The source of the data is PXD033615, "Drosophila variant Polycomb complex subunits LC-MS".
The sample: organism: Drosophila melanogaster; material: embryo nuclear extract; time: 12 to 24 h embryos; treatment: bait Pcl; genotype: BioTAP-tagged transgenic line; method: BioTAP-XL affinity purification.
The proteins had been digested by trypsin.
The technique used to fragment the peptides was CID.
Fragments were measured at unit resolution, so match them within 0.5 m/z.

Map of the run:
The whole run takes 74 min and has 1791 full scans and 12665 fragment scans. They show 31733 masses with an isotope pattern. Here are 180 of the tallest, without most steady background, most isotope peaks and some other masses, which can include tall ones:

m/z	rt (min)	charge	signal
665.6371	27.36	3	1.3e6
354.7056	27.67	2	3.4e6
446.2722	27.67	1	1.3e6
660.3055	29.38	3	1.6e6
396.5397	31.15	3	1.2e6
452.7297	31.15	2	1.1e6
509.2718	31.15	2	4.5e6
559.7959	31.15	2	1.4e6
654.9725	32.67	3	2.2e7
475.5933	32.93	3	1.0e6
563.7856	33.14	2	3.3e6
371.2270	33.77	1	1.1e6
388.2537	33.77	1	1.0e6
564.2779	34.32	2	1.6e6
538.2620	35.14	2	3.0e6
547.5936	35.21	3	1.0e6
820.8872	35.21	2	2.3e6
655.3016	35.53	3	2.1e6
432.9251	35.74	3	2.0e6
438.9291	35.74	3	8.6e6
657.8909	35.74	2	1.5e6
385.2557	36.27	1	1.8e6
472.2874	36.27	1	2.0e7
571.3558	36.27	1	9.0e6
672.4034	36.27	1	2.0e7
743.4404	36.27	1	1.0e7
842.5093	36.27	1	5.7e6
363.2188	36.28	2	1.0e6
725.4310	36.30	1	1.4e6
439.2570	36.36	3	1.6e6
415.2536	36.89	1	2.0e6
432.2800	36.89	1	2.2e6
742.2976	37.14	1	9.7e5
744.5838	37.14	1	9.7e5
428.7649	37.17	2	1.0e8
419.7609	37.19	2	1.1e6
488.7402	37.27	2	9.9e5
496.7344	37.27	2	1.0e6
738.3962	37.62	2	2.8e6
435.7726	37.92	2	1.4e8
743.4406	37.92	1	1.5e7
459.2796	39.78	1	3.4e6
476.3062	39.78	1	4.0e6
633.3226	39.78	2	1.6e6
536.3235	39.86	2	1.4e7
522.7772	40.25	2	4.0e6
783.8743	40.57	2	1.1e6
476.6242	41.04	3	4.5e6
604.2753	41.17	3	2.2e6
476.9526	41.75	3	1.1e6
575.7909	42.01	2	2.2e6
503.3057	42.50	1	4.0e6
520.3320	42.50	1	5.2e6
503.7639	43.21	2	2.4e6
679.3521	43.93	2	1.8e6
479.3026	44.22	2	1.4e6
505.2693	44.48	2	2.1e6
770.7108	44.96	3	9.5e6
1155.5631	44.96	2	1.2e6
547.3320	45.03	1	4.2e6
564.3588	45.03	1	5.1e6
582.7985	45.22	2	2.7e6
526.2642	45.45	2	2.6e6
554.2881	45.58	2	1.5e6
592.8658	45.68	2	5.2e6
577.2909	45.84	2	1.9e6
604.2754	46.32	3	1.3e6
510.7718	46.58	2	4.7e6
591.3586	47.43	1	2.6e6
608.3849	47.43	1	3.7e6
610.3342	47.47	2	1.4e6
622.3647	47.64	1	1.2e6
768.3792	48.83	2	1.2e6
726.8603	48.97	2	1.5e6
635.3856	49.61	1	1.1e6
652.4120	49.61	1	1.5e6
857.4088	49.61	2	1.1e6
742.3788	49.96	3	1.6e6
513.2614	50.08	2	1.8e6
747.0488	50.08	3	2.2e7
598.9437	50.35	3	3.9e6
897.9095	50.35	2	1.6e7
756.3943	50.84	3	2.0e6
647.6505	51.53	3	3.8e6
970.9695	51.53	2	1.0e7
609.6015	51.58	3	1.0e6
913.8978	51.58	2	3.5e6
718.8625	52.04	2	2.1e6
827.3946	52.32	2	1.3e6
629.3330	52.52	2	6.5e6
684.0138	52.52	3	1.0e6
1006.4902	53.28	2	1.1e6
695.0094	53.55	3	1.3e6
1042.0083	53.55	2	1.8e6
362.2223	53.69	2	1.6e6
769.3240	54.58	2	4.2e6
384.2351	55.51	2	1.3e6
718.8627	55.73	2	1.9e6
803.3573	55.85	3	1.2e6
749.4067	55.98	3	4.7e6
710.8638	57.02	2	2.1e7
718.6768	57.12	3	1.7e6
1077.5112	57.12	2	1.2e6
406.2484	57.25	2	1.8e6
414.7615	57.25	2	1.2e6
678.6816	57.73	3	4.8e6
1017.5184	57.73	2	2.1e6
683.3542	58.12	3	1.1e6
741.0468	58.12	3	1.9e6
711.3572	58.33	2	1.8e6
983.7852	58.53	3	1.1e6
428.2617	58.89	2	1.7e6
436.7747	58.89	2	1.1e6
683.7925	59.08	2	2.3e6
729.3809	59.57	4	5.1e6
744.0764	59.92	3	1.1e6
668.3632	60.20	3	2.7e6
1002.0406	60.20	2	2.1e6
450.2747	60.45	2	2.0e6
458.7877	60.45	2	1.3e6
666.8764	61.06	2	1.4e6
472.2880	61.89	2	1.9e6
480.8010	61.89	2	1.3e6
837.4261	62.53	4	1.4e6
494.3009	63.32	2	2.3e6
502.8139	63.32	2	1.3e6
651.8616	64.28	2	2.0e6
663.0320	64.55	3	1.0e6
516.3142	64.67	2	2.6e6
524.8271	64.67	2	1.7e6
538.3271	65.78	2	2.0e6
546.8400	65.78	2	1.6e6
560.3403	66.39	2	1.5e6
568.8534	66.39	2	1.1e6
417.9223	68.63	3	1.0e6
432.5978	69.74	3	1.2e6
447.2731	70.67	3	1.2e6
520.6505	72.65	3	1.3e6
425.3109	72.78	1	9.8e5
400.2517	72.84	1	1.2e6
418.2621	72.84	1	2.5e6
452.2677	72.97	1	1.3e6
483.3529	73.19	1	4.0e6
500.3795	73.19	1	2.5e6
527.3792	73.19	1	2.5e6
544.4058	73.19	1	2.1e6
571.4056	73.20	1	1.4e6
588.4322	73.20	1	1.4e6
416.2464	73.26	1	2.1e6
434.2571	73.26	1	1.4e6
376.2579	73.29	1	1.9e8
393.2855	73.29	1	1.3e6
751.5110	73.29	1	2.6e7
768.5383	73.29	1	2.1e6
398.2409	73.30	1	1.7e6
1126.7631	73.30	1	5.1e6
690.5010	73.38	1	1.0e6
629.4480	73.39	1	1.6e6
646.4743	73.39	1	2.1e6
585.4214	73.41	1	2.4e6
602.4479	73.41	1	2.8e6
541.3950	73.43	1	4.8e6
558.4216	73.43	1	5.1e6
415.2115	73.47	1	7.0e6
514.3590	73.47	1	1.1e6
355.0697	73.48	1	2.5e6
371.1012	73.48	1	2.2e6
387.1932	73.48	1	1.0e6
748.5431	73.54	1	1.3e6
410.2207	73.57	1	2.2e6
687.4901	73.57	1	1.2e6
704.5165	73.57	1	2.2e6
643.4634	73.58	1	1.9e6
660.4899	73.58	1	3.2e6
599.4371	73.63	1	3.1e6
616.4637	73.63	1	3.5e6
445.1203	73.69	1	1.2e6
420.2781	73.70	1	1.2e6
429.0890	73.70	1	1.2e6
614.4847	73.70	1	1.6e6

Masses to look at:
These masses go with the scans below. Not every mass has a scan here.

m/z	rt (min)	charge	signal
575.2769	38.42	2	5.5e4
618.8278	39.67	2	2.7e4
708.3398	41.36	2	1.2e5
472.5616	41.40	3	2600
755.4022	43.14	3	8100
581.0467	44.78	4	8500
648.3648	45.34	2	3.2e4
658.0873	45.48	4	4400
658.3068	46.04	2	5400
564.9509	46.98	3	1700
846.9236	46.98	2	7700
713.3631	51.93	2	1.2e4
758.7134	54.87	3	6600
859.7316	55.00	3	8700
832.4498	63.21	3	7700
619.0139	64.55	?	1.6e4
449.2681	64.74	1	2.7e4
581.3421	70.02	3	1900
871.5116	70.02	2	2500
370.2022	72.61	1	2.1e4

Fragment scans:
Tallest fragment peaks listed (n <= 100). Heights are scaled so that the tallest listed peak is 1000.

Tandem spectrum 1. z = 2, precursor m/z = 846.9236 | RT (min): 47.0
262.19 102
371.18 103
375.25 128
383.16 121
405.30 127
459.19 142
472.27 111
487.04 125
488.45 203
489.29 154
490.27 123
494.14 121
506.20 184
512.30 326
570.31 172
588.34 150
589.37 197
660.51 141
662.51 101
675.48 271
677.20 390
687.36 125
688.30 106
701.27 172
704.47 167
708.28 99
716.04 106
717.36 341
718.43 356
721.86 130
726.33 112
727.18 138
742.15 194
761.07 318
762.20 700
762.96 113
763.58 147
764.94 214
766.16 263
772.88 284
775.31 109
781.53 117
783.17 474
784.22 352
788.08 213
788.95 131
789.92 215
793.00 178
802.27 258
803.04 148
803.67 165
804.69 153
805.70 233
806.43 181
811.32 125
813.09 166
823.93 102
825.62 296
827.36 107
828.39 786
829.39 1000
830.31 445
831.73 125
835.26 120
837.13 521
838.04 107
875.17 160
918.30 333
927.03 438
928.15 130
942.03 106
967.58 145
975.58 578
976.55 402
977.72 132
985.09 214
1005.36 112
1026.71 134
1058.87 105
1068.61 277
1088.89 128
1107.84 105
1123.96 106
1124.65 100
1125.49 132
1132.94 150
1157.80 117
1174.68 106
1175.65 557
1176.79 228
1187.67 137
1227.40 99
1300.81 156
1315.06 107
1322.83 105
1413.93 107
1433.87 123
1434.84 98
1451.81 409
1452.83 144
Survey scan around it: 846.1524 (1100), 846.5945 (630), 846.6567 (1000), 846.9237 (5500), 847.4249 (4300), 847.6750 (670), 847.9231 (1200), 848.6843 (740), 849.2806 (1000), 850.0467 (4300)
Labelled peaks:
  262.19 y2
  375.25 y3
  589.37 y5
  660.51 y6
  717.36 y7
  975.58 y9
  1175.65 y11
  1322.83 y12
  1451.81 y13
  371.18 b3
  718.43 b6
  588.34 b5-17
  1187.67 b11-18
  488.45 y4 or y9^2+
  1176.79 y11 iso1
  1452.83 y13 iso1
First choice: LQEM(ox)SLEEGATLLDK (99%)

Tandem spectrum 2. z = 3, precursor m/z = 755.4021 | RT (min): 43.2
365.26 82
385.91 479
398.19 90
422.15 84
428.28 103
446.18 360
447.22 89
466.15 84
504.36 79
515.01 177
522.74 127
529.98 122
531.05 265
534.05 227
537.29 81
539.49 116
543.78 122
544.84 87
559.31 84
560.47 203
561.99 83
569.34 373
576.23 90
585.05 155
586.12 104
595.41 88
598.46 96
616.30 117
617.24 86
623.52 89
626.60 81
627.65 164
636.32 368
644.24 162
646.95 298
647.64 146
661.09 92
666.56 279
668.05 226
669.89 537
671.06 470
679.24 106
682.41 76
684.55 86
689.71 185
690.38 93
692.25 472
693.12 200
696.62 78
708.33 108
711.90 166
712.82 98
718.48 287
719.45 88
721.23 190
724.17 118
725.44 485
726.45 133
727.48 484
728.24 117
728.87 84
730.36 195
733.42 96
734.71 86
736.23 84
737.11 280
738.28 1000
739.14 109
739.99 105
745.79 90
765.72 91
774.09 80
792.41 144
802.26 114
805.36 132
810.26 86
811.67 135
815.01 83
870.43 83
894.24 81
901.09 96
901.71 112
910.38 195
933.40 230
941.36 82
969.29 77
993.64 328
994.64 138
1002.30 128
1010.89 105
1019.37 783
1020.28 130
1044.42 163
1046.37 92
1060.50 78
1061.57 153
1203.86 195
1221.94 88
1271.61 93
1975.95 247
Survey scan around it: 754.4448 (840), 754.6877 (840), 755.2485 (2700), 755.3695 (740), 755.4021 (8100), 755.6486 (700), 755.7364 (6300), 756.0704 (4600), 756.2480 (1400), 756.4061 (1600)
Labelled peaks:
  446.18 y4
  560.47 y5
  718.48 y7
  805.36 y8
  933.40 y9
  1061.57 y10
  1271.61 y12
  636.32 y12^2+
  870.43 y16^2+
  661.09 y18^3+
  1019.37 y19^2+
  398.19 b4
  623.52 b6
  993.64 b9
  1203.86 b11
  666.56 b12^2+
  730.36 b13^2+
  774.09 b14^2+
  910.38 b17^2+
  428.28 y4-18
  901.09 b17-18^2+
  447.22 y4 iso1
  719.45 y7 iso1
  994.64 b9 iso1
First choice: NIGLKPIEQPLQQSASNPDSK (99%)

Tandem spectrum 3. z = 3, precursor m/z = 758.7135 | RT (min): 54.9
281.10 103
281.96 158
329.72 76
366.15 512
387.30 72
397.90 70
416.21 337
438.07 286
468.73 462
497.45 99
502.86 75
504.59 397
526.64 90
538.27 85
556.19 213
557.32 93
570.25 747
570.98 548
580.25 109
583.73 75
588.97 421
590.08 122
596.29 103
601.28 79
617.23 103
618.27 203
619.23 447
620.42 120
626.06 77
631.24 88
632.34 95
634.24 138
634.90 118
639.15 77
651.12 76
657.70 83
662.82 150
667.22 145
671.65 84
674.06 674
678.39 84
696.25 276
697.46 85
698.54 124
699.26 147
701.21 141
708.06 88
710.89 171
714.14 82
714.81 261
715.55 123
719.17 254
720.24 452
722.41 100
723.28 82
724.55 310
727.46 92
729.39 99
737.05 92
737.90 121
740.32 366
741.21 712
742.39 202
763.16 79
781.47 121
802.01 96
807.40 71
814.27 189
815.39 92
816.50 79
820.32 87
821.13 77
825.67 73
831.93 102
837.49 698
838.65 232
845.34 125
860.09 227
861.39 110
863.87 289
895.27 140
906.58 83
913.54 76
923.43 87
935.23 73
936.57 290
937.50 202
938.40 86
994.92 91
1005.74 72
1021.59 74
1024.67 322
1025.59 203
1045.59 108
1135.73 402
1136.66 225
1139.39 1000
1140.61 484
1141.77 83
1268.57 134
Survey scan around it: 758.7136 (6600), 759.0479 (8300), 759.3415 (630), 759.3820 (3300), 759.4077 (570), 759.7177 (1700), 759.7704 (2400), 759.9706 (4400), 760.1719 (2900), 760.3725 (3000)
Labelled peaks:
  538.27 y4
  667.22 y5
  814.27 y6
  913.54 y7
  1139.39 y9
  570.25 y9^2+
  634.24 y10^2+
  1024.67 y18^2+
  556.19 b5
  724.55 b7
  837.49 b8
  936.57 b9
  504.59 b10^2+
  1135.73 b11
  860.09 y15^2+ or b16-18^2+
  557.32 b5 iso1
  815.39 y6 iso1
  838.65 b8 iso1
  937.50 b9 iso1
  1136.66 b11 iso1
First choice: IIEEAPAIVAQPEVFEDM(ox)EK (99%)

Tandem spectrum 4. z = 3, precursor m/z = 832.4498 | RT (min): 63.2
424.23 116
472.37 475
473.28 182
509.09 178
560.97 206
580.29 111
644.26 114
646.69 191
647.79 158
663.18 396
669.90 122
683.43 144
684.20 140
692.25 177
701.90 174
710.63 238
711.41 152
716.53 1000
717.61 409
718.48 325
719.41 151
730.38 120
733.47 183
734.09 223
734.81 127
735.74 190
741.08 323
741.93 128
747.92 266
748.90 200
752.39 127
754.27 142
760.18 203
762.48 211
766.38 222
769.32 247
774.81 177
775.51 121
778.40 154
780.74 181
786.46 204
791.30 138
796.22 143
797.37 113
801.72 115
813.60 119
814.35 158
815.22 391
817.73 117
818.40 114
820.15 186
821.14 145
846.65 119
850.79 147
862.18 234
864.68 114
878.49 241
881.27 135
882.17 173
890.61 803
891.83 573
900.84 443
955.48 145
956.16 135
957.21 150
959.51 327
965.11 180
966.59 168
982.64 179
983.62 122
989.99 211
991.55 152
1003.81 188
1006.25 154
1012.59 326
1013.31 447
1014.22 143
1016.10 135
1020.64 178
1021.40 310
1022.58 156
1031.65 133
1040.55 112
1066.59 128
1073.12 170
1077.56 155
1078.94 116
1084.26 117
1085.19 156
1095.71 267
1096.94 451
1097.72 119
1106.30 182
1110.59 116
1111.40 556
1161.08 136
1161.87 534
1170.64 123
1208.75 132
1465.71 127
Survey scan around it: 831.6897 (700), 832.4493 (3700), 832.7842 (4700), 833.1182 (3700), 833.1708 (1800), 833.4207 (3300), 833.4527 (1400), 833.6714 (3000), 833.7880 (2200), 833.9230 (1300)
Labelled peaks:
  472.37 y4
  716.53 y6
  959.51 y8
  982.64 b9
  1095.71 b10
  1208.75 b11
  733.47 b13^2+
  890.61 b16^2+
  1012.59 b18^2+
  1110.59 b20^2+
  1161.08 b21^2+
  473.28 y4 iso1
  717.61 y6 iso1
  983.62 b9 iso1
First choice: VLTHVIDGFIIQEANEPFPVTR (99%)

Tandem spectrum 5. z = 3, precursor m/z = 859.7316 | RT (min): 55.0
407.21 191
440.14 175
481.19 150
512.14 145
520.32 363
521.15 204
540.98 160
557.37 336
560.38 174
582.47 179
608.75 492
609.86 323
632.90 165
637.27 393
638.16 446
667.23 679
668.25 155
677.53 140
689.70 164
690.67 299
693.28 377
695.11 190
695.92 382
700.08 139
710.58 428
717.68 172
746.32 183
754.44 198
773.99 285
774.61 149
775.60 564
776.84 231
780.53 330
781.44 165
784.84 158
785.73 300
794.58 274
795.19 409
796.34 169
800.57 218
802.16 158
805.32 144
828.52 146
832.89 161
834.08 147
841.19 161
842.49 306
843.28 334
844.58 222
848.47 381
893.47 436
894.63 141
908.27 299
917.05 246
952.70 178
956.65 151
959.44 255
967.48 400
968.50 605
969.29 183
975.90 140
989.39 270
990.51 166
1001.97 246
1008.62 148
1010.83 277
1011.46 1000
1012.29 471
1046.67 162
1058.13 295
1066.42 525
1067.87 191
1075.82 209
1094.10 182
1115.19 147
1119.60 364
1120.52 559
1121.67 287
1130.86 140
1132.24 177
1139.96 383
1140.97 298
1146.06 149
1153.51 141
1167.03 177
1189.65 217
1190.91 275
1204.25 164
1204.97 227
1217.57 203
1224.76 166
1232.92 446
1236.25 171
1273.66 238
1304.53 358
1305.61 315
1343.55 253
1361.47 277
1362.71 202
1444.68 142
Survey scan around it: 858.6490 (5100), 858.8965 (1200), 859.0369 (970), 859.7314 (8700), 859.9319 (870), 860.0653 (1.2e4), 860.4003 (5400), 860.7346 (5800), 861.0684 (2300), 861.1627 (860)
Labelled peaks:
  407.21 y4
  520.32 y5
  667.23 y6
  780.53 y7
  893.47 y8
  1119.60 y10
  1273.66 y12
  637.27 y12^2+
  695.11 y13^2+
  795.19 y15^2+
  917.05 y17^2+
  967.48 y18^2+
  1011.46 y19^2+
  1139.96 y21^2+
  1204.25 y22^2+
  1232.92 y23^2+
  557.37 b5
  989.39 b9
  1189.65 b11
  1304.53 b12
  1361.47 b13
  843.28 b16^2+
  668.25 y6 iso1
  781.44 y7 iso1
  894.63 y8 iso1
  990.51 b9 iso1
  1305.61 b12 iso1
First choice: IGEEQSTEDAEDGPPELLFIHGGH (99%)

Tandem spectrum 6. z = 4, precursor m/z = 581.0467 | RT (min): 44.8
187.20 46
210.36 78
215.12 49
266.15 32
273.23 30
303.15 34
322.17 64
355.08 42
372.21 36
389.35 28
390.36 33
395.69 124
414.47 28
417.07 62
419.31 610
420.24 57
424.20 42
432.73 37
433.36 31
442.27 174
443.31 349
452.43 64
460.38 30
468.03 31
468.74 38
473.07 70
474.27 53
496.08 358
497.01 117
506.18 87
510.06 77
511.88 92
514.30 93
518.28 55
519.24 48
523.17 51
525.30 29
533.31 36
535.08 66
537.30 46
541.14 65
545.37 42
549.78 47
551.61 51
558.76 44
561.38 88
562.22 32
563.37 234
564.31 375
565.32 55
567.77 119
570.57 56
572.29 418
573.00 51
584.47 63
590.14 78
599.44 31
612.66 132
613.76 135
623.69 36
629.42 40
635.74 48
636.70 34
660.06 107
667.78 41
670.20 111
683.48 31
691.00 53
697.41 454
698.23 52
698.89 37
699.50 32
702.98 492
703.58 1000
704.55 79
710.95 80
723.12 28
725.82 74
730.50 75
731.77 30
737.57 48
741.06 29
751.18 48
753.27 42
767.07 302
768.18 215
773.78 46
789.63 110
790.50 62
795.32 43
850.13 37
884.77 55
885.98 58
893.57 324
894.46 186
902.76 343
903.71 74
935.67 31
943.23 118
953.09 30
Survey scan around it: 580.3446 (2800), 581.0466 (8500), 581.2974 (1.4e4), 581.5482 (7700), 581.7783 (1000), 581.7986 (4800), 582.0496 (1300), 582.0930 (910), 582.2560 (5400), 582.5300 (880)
Labelled peaks:
  419.31 y3
  789.63 y7
  395.69 y7^2+
  612.66 y11^2+
  670.20 y12^2+
  767.07 b15^2+
  511.88 b15^3+
  893.57 b18-18^2+
  943.23 b19-18^2+
  902.76 y8 or b18^2+
  420.24 y3 iso1
  790.50 y7 iso1
First choice: TLSNHTGNTGDLHALPSSVPFR (98%)

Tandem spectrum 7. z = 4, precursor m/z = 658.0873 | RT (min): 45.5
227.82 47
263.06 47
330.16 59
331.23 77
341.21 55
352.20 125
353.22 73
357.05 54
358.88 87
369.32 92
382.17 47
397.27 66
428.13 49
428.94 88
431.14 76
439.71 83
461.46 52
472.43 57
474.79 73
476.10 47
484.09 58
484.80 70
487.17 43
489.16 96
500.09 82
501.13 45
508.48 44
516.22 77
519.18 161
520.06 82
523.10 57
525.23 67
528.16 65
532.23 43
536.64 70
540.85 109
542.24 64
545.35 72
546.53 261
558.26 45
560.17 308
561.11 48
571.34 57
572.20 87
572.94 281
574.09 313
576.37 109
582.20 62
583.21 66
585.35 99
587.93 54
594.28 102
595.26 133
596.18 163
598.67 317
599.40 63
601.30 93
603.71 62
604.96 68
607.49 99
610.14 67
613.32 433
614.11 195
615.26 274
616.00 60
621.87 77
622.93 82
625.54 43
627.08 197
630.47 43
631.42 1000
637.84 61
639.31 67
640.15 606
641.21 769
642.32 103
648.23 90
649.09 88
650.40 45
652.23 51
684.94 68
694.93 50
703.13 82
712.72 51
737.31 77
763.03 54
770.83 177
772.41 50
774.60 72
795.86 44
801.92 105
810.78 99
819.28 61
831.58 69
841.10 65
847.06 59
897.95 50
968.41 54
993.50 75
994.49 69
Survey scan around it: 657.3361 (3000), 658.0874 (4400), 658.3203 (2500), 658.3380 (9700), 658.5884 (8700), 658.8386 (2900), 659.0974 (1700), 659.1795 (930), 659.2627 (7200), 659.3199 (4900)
Labelled peaks:
  613.32 y12^2+
  770.83 y15^2+
  439.71 b8^2+
  993.50 b9
  703.13 b13^2+
First choice: VQVHADIDDPNISGSLHGNEIISAK (95%)

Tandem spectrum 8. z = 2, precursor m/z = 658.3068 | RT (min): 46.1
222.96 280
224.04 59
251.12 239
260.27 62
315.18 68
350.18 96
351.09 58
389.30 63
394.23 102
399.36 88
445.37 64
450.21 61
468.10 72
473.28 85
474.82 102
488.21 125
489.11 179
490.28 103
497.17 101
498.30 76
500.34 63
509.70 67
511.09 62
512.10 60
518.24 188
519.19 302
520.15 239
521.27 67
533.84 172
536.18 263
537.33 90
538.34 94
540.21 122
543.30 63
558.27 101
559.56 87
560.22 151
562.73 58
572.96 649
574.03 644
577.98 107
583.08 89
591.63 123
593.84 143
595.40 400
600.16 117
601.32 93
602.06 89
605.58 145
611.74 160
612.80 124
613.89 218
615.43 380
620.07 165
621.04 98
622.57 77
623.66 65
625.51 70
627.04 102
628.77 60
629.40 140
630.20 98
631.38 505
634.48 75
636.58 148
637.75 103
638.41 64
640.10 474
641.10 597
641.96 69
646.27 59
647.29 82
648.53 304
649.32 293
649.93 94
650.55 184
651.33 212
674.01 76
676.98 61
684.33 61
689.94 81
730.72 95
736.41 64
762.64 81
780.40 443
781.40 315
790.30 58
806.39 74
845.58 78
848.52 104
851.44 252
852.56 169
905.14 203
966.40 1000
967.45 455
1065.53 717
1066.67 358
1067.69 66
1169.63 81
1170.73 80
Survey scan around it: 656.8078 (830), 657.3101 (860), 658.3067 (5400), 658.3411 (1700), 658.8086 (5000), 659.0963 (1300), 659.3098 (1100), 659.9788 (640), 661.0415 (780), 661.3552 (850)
Labelled peaks:
  260.27 y2
  389.30 y3
  651.33 y5
  780.40 y6
  851.44 y7
  966.40 y8
  1065.53 y9
  251.12 b2
  350.18 b3
  1169.63 b10
  518.24 b5-18
  647.29 b6-18
  536.18 b5 or y4
  852.56 y7 iso1
  967.45 y8 iso1
  1066.67 y9 iso1
First choice: SYVDAEDFELK (99%)

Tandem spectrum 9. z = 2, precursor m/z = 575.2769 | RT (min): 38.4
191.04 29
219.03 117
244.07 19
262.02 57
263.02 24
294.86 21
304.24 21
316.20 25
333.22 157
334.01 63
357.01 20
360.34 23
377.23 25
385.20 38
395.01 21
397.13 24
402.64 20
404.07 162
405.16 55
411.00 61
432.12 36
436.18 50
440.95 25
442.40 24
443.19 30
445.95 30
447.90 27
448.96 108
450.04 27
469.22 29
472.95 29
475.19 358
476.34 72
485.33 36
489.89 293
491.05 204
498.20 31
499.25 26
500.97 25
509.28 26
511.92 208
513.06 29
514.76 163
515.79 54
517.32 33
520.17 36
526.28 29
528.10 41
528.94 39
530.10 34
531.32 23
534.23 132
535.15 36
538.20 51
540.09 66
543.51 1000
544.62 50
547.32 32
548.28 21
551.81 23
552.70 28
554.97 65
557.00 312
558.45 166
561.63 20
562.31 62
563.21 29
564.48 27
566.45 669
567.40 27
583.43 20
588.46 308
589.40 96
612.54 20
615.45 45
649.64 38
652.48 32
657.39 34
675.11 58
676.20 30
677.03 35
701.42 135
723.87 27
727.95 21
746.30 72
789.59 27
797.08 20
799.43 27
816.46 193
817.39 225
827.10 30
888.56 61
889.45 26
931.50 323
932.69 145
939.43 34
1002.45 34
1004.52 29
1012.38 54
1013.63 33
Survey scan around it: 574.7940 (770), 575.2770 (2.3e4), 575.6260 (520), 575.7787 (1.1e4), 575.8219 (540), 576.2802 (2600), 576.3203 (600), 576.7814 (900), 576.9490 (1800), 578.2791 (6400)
Labelled peaks:
  333.22 y3
  404.07 y4
  475.19 y5
  588.46 y6
  701.42 y7
  816.46 y8
  931.50 y9
  1002.45 y10
  219.03 b2
  448.96 b4
  562.31 b5
  746.30 b7
  817.39 b8
  244.07 y2-18
  657.39 b6-18
  191.04 a2
  534.23 a5
  566.45 precursor-18^2+
  405.16 y4 iso1
  450.04 b4 iso1
  476.34 y5 iso1
  563.21 b5 iso1
  589.40 y6 iso1
  932.69 y9 iso1
First choice: M(ox)ADDLLAAADK (99%)

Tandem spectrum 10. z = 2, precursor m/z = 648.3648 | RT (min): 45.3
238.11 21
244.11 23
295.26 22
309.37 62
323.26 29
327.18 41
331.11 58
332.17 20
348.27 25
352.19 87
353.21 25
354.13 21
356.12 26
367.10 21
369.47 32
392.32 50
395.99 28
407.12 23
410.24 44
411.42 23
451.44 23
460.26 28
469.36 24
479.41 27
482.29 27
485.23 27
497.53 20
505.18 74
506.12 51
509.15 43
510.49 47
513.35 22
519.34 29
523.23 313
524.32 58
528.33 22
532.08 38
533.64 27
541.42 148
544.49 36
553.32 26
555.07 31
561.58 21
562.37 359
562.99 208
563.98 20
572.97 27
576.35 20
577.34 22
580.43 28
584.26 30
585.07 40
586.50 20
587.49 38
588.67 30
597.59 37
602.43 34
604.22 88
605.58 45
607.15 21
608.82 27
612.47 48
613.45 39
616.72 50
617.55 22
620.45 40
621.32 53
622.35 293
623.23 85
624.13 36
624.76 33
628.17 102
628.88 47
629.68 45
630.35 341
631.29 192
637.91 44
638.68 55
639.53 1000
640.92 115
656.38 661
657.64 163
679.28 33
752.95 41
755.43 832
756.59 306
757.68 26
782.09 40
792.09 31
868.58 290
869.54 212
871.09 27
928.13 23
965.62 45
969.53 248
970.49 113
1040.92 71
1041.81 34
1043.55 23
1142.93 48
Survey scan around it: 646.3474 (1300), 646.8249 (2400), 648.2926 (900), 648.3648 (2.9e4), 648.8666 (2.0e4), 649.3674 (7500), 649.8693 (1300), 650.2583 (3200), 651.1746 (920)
Labelled peaks:
  244.11 y2
  656.38 y6
  755.43 y7
  868.58 y8
  969.53 y9
  327.18 b4
  541.42 b6
  965.62 b10
  562.37 y11-18^2+
  238.11 b3-18
  410.24 b5-18
  523.23 b6-18
  622.35 b7-18
  639.53 precursor-18^2+
  524.32 b6-18 iso1
  623.23 b7-18 iso1
  756.59 y7 iso1
  970.49 y9 iso1
First choice: GPTATLVPIDSPK (99%)

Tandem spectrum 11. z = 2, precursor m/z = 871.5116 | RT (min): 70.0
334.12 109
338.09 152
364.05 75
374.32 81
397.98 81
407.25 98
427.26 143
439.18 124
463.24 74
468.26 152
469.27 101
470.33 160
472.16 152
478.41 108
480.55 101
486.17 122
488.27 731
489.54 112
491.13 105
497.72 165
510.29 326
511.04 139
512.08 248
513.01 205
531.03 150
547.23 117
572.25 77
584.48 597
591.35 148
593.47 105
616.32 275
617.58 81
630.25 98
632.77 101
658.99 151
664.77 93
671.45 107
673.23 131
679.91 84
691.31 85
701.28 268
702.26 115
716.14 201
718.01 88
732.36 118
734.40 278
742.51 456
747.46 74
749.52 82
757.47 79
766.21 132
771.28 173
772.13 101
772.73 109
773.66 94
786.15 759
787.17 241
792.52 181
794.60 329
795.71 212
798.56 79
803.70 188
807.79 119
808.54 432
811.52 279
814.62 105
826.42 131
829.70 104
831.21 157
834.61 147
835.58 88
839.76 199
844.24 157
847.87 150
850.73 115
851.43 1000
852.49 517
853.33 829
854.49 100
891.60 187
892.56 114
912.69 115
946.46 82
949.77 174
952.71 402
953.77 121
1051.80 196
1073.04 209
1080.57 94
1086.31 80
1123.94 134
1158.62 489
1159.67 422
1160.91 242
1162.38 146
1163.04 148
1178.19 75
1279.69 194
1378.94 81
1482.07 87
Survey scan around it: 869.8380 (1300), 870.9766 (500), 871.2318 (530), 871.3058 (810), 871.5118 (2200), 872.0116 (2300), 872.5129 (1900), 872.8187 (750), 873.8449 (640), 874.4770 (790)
Labelled peaks:
  374.32 y3
  584.48 y5
  794.60 y7
  851.43 y8
  952.71 y9
  1051.80 y10
  1279.69 y12
  1378.94 y13
  364.05 b3
  463.24 b4
  691.31 b6
  891.60 b8
  1158.62 b11
  1482.07 b14
  470.33 y4-17
  834.61 y8-17
  795.71 y7 iso1
  835.58 y8-17 iso1
  852.49 y8 iso1
  892.56 b8 iso1
  953.77 y9 iso1
  1159.67 b11 iso1
First choice: SYLVDLVTGPIPLINK (99%)

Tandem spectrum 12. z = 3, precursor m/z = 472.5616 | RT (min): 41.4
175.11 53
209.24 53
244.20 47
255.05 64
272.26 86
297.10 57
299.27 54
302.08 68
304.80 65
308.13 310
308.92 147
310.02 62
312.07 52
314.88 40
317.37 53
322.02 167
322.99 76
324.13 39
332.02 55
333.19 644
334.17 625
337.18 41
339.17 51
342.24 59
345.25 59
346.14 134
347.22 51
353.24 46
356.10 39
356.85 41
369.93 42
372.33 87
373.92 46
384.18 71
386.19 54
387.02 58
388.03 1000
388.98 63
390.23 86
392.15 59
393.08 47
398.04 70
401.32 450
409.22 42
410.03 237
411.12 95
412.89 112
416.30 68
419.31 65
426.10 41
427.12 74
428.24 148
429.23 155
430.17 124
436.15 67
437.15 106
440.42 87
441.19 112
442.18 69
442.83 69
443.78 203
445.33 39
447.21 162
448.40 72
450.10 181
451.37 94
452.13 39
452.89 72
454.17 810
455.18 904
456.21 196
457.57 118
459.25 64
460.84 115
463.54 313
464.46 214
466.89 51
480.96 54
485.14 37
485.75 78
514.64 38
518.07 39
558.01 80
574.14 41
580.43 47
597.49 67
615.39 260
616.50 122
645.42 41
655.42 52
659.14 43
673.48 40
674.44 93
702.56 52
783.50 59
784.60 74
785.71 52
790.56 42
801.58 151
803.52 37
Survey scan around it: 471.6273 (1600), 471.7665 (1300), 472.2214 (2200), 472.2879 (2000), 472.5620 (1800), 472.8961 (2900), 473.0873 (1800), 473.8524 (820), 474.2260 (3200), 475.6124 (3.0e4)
Labelled peaks:
  175.11 y1
  390.23 y4
  447.21 y5
  615.39 y7
  308.13 y7^2+
  454.17 y9^2+
  409.22 b3
  673.48 b5
  801.58 b6
  401.32 b6^2+
  450.10 b7^2+
  429.23 y5-18
  372.33 y8^2+ or y4-18
  616.50 y7 iso1
First choice: FNFTYQPAGSGAR (99%)

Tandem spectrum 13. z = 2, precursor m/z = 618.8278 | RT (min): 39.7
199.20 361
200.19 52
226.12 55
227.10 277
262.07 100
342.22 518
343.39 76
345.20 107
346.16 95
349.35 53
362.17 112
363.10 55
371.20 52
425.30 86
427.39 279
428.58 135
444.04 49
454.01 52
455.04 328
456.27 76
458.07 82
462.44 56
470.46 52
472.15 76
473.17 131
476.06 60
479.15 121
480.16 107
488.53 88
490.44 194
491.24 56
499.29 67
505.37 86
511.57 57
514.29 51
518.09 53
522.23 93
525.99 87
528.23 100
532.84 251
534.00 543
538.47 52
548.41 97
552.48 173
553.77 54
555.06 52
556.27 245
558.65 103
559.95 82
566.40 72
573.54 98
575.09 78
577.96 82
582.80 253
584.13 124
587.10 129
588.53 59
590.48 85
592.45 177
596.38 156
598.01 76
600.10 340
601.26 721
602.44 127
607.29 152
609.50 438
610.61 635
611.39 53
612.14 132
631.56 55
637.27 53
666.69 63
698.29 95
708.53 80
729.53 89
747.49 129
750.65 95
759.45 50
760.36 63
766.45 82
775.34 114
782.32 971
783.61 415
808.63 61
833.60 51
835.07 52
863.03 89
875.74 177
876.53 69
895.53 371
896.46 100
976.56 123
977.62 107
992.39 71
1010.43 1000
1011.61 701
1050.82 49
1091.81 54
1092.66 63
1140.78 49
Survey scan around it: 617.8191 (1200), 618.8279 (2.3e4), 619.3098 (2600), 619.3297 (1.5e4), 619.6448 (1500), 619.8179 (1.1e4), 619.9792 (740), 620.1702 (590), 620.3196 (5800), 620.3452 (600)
Labelled peaks:
  362.17 y3
  490.44 y4
  782.32 y6
  895.53 y7
  1010.43 y8
  227.10 b2
  342.22 b3
  455.04 b4
  747.49 b6
  976.56 b8
  345.20 y3-17
  472.15 y4-18
  473.17 y4-17
  992.39 y8-18
  199.20 a2
  427.39 a4
  609.50 precursor-18^2+
  610.61 precursor-17^2+
  491.24 y4 iso1
  896.46 y7 iso1
  1011.61 y8 iso1
First choice: LIDIYEQTNK (99%)

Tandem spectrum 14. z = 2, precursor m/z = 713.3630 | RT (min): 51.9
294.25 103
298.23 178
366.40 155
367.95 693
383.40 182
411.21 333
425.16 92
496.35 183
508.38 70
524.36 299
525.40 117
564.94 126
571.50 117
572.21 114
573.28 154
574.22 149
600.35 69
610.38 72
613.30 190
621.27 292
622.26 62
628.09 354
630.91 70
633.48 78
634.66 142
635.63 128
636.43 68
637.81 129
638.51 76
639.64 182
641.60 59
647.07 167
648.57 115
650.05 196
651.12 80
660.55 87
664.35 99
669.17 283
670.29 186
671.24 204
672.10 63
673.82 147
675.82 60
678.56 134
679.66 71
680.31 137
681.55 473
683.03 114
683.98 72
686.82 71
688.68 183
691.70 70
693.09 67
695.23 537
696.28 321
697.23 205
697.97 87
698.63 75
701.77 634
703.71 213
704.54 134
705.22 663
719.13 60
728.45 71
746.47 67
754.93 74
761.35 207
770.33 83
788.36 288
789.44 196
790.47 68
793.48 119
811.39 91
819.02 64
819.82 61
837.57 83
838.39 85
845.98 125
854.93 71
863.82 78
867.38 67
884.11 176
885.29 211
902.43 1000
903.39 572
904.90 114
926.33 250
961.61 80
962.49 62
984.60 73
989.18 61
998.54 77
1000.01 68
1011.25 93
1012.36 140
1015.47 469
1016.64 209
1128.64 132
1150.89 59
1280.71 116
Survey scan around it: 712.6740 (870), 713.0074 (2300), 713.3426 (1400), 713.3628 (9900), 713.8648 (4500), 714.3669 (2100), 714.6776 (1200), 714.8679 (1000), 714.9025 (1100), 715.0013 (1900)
Labelled peaks:
  294.25 y2
  425.16 y3
  572.21 y4
  788.36 y6
  902.43 y7
  1015.47 y8
  508.38 y8^2+
  1128.64 y9
  564.94 y9^2+
  298.23 b3
  411.21 b4
  524.36 b5
  638.51 b6
  770.33 y6-18
  998.54 y8-17
  837.57 b8-17
  984.60 b9-17
  383.40 a4
  496.35 a5
  610.38 a6
  705.22 precursor-17^2+
  525.40 b5 iso1
  903.39 y7 iso1
  1016.64 y8 iso1
First choice: ALLLLNSEM(ox)MM(ox)K (65%) or ALLLLNSEM(ox)M(ox)MK (20%) or ALLLLNSEMM(ox)M(ox)K (5%)

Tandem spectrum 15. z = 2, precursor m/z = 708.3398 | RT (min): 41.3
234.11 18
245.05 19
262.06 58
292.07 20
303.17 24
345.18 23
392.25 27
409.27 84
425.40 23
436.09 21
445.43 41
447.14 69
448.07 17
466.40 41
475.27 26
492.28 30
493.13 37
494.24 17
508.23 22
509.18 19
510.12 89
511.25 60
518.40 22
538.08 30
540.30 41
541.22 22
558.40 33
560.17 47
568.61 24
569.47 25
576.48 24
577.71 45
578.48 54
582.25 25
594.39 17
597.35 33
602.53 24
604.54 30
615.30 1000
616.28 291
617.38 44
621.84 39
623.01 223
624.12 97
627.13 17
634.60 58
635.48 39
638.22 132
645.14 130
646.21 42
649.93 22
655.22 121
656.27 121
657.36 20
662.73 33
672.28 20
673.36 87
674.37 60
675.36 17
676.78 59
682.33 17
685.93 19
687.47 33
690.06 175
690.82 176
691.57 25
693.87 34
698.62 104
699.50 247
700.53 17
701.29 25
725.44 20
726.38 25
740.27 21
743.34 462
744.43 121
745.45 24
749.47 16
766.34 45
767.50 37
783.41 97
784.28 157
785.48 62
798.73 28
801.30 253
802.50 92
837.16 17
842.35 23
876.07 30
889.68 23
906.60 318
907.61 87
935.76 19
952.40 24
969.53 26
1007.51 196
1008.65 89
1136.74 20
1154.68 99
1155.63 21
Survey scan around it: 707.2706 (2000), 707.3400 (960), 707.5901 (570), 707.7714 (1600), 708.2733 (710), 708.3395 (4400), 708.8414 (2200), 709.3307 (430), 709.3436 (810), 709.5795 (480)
Same neutral mass as scan 12, at another charge and at about the same time. The peaks in common include that scan's b3, b5, b6, y5 and y7.
Labelled peaks:
  303.17 y3
  447.14 y5
  518.40 y6
  615.30 y7
  743.34 y8
  906.60 y9
  1007.51 y10
  1154.68 y11
  262.06 b2
  409.27 b3
  510.12 b4
  673.36 b5
  801.30 b6
  969.53 b8
  597.35 y7-18
  726.38 y8-17
  392.25 b3-17
  492.28 b4-18
  493.13 b4-17
  655.22 b5-18
  656.27 b5-17
  783.41 b6-18
  784.28 b6-17
  952.40 b8-17
  699.50 precursor-18^2+
  448.07 y5 iso1
  494.24 b4-17 iso1
  616.28 y7 iso1
  657.36 b5-17 iso1
  744.43 y8 iso1
  907.61 y9 iso1
  1008.65 y10 iso1
  1155.63 y11 iso1
First choice: FNFTYQPAGSGAR (99%)

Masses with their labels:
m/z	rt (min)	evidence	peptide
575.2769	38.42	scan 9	M(ox)ADDLLAAADK
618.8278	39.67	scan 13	LIDIYEQTNK
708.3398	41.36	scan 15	FNFTYQPAGSGAR
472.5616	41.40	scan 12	FNFTYQPAGSGAR
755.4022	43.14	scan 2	NIGLKPIEQPLQQSASNPDSK
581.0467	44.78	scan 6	TLSNHTGNTGDLHALPSSVPFR
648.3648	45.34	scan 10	GPTATLVPIDSPK
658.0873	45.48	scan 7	VQVHADIDDPNISGSLHGNEIISAK
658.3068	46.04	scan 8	SYVDAEDFELK
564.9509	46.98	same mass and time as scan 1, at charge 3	LQEM(ox)SLEEGATLLDK
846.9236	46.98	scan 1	LQEM(ox)SLEEGATLLDK
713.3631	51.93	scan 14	ALLLLNSEM(ox)MM(ox)K (site uncertain)
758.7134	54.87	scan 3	IIEEAPAIVAQPEVFEDM(ox)EK
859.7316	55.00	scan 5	IGEEQSTEDAEDGPPELLFIHGGH
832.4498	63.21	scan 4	VLTHVIDGFIIQEANEPFPVTR
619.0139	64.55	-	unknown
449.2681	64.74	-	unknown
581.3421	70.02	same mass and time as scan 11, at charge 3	SYLVDLVTGPIPLINK
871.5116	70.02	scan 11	SYLVDLVTGPIPLINK
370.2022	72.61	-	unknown